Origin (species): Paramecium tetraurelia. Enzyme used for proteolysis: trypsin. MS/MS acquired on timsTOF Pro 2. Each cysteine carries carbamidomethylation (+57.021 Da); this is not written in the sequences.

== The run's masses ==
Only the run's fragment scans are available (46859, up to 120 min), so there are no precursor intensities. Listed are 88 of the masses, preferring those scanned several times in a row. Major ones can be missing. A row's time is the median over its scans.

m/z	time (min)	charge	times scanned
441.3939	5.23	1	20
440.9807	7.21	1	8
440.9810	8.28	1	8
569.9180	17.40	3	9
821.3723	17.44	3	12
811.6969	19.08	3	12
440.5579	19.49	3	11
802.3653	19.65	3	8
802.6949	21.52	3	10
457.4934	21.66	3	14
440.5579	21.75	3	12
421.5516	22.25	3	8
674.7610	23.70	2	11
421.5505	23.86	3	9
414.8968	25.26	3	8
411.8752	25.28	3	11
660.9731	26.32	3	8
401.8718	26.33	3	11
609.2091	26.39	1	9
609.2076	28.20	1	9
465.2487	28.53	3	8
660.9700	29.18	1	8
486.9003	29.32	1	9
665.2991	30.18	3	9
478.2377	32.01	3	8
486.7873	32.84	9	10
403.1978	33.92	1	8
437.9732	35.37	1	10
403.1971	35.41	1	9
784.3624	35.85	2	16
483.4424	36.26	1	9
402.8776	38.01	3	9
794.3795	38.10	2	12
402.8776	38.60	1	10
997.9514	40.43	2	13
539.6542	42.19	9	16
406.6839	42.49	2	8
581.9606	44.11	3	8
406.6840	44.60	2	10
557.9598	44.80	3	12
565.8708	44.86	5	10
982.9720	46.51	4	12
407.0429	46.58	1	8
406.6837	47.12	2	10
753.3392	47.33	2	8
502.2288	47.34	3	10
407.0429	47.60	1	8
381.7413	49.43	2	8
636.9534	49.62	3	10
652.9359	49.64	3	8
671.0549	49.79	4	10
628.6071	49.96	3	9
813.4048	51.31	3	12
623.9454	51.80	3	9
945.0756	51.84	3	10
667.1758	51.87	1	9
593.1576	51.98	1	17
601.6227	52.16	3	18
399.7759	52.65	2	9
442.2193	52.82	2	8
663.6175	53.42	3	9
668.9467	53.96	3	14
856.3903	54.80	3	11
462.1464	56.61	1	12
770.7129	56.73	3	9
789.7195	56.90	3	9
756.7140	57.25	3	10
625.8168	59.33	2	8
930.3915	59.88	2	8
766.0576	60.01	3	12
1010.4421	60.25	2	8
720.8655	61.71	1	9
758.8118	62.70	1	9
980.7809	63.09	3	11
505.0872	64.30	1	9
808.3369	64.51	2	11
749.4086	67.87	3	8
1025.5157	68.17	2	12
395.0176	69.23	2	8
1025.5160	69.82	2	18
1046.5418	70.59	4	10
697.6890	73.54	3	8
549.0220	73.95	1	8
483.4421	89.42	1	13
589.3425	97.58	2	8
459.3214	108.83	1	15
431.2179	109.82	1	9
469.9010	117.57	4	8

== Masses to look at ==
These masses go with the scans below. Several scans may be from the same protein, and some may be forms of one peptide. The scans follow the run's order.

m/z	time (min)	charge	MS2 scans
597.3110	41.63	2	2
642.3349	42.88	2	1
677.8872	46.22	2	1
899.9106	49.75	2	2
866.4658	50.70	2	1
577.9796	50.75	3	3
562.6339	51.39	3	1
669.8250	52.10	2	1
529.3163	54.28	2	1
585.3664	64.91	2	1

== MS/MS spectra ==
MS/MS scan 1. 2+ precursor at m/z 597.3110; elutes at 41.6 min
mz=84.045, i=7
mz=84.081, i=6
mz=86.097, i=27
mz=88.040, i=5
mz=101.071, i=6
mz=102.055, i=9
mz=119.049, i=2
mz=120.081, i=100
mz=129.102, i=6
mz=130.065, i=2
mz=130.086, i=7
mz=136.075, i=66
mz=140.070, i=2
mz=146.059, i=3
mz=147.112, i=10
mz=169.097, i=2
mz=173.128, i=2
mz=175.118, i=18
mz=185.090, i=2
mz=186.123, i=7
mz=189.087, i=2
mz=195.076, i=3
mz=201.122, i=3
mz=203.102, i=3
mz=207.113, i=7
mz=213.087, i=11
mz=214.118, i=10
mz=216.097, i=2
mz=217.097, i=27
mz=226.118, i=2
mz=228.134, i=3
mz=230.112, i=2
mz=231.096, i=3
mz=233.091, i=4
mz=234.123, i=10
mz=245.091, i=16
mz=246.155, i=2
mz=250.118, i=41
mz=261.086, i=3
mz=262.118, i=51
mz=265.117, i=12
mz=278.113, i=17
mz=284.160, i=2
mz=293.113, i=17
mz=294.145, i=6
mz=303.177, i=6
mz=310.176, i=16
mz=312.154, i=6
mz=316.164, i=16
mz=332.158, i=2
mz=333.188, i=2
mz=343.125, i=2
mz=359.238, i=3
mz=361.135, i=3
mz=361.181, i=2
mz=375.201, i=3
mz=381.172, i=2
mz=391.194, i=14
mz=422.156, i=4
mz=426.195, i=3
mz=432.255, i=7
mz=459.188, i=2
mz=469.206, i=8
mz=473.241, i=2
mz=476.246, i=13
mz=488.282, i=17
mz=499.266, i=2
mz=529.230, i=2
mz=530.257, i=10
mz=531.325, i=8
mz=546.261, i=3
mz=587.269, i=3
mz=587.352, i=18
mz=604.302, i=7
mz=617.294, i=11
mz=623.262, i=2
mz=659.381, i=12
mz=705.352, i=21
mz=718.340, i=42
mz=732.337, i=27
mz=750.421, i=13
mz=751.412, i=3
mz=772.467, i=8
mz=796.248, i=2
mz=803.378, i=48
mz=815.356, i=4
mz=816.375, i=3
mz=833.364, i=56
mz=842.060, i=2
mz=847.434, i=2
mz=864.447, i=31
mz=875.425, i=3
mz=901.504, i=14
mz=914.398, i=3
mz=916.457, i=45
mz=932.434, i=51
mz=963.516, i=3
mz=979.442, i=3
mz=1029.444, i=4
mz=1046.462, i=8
Annotation:
* 175.118 = y1 +R
* 246.155 = y2 +A
* 359.238 = y3 +I
* 488.282 = y4 +E
* 587.352 = y5 +V
* 750.421 = y6 +Y
* 864.447 = y7 +N
* 963.516 = y8 +V
* 231.096 = b2 +ET
* 847.434 = y7-NH3
* 213.087 = b2-H2O
* 312.154 = b3-H2O
* 426.195 = b4-H2O
* 102.055 = a1
* 203.102 = a2
* 476.246 = internal VNYV
* 84.045 = immonium E-H2O
* 86.097 = immonium L/I
* 136.075 = immonium Y
Putative peptide: ETVNYVEIAR - 99%
Probable co-eluting peptide: FNVDTSGYYK [z=2] - y1 147.112, b2 262.118, y2 310.176, y3 473.241, y4 530.257, y5 617.294, y6 718.340, y7 833.364, y8 932.434

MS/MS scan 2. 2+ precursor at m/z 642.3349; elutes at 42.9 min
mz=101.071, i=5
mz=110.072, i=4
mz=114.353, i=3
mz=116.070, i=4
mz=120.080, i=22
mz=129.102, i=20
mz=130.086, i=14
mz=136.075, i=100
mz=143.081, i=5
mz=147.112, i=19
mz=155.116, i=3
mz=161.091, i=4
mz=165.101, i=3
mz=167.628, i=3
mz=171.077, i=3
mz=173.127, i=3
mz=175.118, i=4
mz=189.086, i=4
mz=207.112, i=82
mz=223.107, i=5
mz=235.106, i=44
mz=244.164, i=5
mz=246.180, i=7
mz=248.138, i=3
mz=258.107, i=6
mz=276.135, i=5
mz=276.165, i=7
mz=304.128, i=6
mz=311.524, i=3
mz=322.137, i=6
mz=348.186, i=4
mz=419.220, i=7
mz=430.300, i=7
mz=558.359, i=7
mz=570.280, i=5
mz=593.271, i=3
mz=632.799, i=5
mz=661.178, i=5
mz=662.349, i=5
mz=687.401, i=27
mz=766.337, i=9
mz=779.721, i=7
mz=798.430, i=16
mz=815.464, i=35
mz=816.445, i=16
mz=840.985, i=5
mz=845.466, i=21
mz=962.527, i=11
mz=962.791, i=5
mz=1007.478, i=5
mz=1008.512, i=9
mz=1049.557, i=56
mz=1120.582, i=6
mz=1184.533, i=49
Annotation:
* 147.112 = y1 +K
* 246.180 = y2 +V
* 430.300 = y4 +AL
* 558.359 = y5 +Q
* 687.401 = y6 +E
* 815.464 = y7 +Q
* 962.527 = y8 +F
* 1049.557 = y9 +S
* 1120.582 = y10 +A
* 235.106 = b2 +YA
* 322.137 = b3 +S
* 129.102 = y1-H2O
* 130.086 = y1-NH3
* 798.430 = y7-NH3
* 304.128 = b3-H2O
* 207.112 = a2
* 248.138 = internal FQ-CO
* 258.107 = internal QE
* 276.135 = internal FQ
* 101.071 = immonium Q
* 120.080 = immonium F
* 136.075 = immonium Y
Putative peptide: YASFQEQALVK - 99%

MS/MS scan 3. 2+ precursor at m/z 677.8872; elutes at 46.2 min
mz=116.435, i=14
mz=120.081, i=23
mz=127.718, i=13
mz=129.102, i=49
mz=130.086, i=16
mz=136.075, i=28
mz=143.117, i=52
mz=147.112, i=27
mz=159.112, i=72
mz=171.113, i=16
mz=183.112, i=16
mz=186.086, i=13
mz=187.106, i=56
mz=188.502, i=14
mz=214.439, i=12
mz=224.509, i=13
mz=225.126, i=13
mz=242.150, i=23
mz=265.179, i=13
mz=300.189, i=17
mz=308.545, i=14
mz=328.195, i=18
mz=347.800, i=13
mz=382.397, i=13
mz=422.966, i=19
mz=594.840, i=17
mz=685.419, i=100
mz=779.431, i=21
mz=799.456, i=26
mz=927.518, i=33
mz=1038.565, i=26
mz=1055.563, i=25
Annotation:
* 147.112 = y1 +K
* 685.419 = y6
* 799.456 = y7 +N
* 927.518 = y8 +Q
* 1055.563 = y9 +Q
* 187.106 = b2 +SV
* 300.189 = b3 +I
* 129.102 = y1-H2O
* 130.086 = y1-NH3
* 159.112 = a2
* 242.150 = internal IQ
Putative peptide: SVIQQNPQSLLK - 99%

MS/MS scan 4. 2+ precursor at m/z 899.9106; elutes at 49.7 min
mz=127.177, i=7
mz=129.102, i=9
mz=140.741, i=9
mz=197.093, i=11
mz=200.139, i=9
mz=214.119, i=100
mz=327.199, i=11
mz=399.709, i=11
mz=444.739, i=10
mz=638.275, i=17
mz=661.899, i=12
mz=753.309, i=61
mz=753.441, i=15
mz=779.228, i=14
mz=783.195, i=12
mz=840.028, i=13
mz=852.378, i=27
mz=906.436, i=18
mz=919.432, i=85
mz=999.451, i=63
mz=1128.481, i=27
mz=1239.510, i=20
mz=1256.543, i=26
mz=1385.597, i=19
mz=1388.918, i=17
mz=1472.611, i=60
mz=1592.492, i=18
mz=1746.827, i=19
Annotation:
* 638.275 = y5
* 753.309 = y6 +D
* 852.378 = y7 +V
* 999.451 = y8 +F
* 1128.481 = y9 +E
* 1256.543 = y10 +Q
* 1385.597 = y11 +E
* 1472.611 = y12 +S
* 214.119 = b2 +VN
* 327.199 = b3 +I
* 129.102 = y1-H2O
* 1239.510 = y10-NH3
* 197.093 = b2-NH3
Putative peptide: VNISEQEFVDCTTEK - 99%

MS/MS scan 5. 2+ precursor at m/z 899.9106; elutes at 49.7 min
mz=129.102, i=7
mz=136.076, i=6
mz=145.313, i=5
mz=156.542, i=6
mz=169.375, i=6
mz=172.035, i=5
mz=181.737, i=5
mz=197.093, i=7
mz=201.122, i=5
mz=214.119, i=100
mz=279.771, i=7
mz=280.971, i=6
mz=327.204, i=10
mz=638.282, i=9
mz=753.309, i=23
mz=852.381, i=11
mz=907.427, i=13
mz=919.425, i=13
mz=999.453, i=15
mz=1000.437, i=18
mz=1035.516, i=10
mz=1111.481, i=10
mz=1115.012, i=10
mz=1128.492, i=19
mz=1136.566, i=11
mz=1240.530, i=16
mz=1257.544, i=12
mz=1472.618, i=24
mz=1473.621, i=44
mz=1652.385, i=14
The same precursor as scan 4 and at about the same time. The peaks in common include scan 4's b2, b3, y5, y6, y7, y8, y9 and y12.
Annotation:
* 638.282 = y5
* 753.309 = y6 +D
* 852.381 = y7 +V
* 999.453 = y8 +F
* 1128.492 = y9 +E
* 1472.618 = y12 +SEQ
* 214.119 = b2 +VN
* 327.204 = b3 +I
* 129.102 = y1-H2O
* 197.093 = b2-NH3
* 201.122 = internal IS
Putative peptide: VNISEQEFVDCTTEK - 99%

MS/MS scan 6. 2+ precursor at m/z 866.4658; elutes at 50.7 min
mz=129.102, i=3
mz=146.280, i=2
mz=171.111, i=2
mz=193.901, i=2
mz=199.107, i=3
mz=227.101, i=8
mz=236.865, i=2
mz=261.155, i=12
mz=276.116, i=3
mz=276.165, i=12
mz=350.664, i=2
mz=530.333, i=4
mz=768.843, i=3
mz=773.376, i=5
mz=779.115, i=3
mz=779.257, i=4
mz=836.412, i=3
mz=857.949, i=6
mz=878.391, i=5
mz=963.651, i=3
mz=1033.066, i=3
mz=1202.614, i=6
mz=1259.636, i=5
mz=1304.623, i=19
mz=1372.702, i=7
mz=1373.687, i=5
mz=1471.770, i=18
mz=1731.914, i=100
Annotation:
* 261.155 = y2 +NK
* 530.333 = y5 +GLV
* 773.376 = b7
* 1372.702 = b13
* 1471.770 = b14 +V
* 129.102 = y1-H2O
* 276.116 = a3
* 857.949 = precursor-NH3(2+)
* 1731.914 = precursor
Putative peptide: TSDRDVVSQTIGLVNK - 90%

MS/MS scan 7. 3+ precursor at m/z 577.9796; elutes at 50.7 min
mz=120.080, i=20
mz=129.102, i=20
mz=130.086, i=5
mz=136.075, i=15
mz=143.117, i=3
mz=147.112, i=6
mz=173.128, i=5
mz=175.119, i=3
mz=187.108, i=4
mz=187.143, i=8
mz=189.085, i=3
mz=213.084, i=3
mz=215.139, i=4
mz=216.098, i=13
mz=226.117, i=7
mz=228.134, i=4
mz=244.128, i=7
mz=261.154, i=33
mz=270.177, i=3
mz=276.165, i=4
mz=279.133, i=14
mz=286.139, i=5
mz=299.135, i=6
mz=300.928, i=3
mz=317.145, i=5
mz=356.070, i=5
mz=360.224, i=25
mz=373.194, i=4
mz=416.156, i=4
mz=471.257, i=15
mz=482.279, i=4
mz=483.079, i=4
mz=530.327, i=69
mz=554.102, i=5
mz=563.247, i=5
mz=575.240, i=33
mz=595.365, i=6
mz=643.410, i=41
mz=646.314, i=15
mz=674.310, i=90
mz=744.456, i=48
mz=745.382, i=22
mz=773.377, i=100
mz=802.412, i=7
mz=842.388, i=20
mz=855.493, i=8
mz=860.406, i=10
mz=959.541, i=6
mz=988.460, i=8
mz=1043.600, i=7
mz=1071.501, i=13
Same neutral mass as scan 6, in a different charge state and at about the same time. The peaks in common include that scan's b7, y2 and y5.
Annotation:
* 147.112 = y1 +K
* 261.154 = y2 +N
* 360.224 = y3 +V
* 530.327 = y5 +GL
* 643.410 = y6 +I
* 744.456 = y7 +T
* 959.541 = y9 +SQ
* 189.085 = b2 +TS
* 575.240 = b5 +DRD
* 674.310 = b6 +V
* 773.377 = b7 +V
* 860.406 = b8 +S
* 988.460 = b9 +Q
* 129.102 = y1-H2O
* 130.086 = y1-NH3
* 244.128 = y2-NH3
* 855.493 = y8-NH3
* 842.388 = b8-H2O
* 1071.501 = b10-H2O
* 646.314 = a6
* 745.382 = a7
* 187.108 = internal VS
* 187.143 = internal TI-CO
* 215.139 = internal TI
* 216.098 = internal SQ
* 270.177 = internal GLV
* 299.135 = internal SQT-H2O
* 317.145 = internal SQT
Putative peptide: TSDRDVVSQTIGLVNK - 99%

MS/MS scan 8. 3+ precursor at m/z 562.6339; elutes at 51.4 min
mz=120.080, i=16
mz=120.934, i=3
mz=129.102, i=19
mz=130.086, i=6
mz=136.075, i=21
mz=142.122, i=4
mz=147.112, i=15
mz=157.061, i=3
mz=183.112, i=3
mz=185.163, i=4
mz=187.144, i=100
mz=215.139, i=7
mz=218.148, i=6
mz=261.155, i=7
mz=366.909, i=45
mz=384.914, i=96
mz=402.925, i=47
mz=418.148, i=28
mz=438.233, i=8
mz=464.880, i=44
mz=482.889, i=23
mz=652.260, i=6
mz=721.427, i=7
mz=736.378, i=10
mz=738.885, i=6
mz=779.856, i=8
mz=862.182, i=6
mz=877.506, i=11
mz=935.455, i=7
Annotation:
* 147.112 = y1 +K
* 218.148 = y2 +A
* 438.233 = y4 +GY
* 721.427 = y7 +LAV
* 877.506 = y9 +GV
* 736.378 = y14(2+)
* 215.139 = b2 +TI
* 129.102 = y1-H2O
* 130.086 = y1-NH3
* 187.144 = a2
* 136.075 = immonium Y
Putative peptide: TIDDLNHGVLAVGYAK - 90%

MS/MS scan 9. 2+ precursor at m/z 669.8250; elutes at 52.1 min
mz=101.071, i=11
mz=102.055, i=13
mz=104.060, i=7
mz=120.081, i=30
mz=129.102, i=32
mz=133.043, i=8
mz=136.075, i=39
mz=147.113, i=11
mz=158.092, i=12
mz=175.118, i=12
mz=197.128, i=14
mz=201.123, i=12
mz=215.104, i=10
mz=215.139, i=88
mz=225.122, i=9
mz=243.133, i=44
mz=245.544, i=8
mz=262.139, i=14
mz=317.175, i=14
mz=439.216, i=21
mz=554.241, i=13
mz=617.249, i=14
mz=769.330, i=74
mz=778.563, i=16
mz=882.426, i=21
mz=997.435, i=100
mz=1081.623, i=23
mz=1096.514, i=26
Annotation:
* 147.113 = y1 +K
* 262.139 = y2 +D
* 554.241 = y4 +YE
* 769.330 = y6 +TN
* 882.426 = y7 +I
* 997.435 = y8 +D
* 1096.514 = y9 +V
* 243.133 = b2 +EL
* 129.102 = y1-H2O
* 225.122 = b2-H2O
* 439.216 = b4-H2O
* 102.055 = a1
* 215.139 = a2
* 215.104 = internal VD
* 136.075 = immonium Y
Putative peptide: ELVDITNYEDK - 99%

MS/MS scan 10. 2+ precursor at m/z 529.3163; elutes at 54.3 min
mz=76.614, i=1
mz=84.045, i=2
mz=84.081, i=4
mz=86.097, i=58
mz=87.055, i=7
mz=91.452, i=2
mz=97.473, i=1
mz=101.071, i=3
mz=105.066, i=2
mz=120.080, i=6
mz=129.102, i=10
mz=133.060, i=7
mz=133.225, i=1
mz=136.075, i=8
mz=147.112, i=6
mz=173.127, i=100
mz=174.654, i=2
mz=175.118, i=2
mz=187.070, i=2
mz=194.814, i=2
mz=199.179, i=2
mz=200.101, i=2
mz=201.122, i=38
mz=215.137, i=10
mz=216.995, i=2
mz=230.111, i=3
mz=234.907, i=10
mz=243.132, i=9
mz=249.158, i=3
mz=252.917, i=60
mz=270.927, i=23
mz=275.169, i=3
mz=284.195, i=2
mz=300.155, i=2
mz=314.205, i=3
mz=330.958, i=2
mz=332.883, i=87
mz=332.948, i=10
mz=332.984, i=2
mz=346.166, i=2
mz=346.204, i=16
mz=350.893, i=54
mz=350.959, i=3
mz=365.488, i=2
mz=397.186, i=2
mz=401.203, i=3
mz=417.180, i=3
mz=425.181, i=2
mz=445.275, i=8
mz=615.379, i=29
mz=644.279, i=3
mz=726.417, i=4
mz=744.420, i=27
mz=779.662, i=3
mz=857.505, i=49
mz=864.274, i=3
Annotation:
* 147.112 = y1 +K
* 275.169 = y2 +Q
* 346.204 = y3 +A
* 445.275 = y4 +V
* 615.379 = y6 +GL
* 744.420 = y7 +E
* 857.505 = y8 +L
* 201.122 = b2 +SI
* 314.205 = b3 +L
* 129.102 = y1-H2O
* 726.417 = y7-H2O
* 173.127 = a2
* 187.070 = internal EG
* 200.101 = internal AQ
* 215.137 = internal LE-CO
* 243.132 = internal LE
* 284.195 = internal LVA
* 300.155 = internal LEG
* 84.045 = immonium E-H2O
* 84.081 = immonium K-NH3
* 86.097 = immonium L/I
* 101.071 = immonium Q
Putative peptide: SILEGLVAQK - 99%

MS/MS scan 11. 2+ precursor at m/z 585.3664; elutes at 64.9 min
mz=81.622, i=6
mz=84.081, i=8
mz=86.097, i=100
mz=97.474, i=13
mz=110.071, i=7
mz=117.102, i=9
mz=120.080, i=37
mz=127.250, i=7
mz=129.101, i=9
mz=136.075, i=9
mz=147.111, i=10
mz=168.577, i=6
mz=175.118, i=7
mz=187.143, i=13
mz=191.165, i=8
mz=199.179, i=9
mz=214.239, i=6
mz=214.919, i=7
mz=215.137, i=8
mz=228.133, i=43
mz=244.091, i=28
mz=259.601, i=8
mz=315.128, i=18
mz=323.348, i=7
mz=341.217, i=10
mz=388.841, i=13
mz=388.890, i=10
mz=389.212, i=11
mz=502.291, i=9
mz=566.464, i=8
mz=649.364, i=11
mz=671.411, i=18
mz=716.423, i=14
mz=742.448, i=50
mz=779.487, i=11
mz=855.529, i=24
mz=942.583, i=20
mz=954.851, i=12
Annotation:
* 147.111 = y1 +K
* 389.212 = y4 +ANG
* 502.291 = y5 +L
* 716.423 = y7 +TI
* 942.583 = y9 +IL
* 228.133 = b2 +VQ
* 341.217 = b3 +I
* 129.101 = y1-H2O
* 84.081 = immonium K-NH3
* 86.097 = immonium L/I
Putative peptide: VQILTILANGK - 90%

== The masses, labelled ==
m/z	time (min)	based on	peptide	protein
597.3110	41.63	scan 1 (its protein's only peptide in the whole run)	ETVNYVEIAR	AAA+ ATPase domain-containing protein (A0E5B9) (rests on one peptide)
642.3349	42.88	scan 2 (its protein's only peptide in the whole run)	YASFQEQALVK	Uncharacterized protein (A0E6X2) (rests on one peptide)
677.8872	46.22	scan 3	SVIQQNPQSLLK	RAP domain-containing protein (A0DH56)
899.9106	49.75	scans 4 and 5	VNISEQEFVDCTTEK	cathepsin L (A0CHV8)
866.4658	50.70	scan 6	TSDRDVVSQTIGLVNK	T2A
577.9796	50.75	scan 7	TSDRDVVSQTIGLVNK	T2A
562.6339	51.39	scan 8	TIDDLNHGVLAVGYAK	cathepsin L (A0CHV8)
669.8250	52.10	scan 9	ELVDITNYEDK	RAP domain-containing protein (A0DH56)
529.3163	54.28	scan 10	SILEGLVAQK	T2A (or a close relative)
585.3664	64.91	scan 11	VQILTILANGK	RAP domain-containing protein (A0DH56)

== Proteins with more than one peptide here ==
- Scans 3, 9 and 11: 3 peptides of RAP domain-containing protein (GSPATT00016759001, A0DH56). These scans cover residues 420-431, 792-802 and 1013-1023 of its 1083 residues.
- Scans 4, 5 and 8: 2 peptides of cathepsin L (GSPATT00038477001, A0CHV8). These scans cover residues 160-174 and 274-289 of its 331 residues.
- Scans 6, 7 and 10: 2 peptides of Trichocyst matrix protein T2-A (T2A, Q27173). These scans cover residues 117-126 and 352-367 of its 386 residues. 1 of the peptides could also come from a close relative.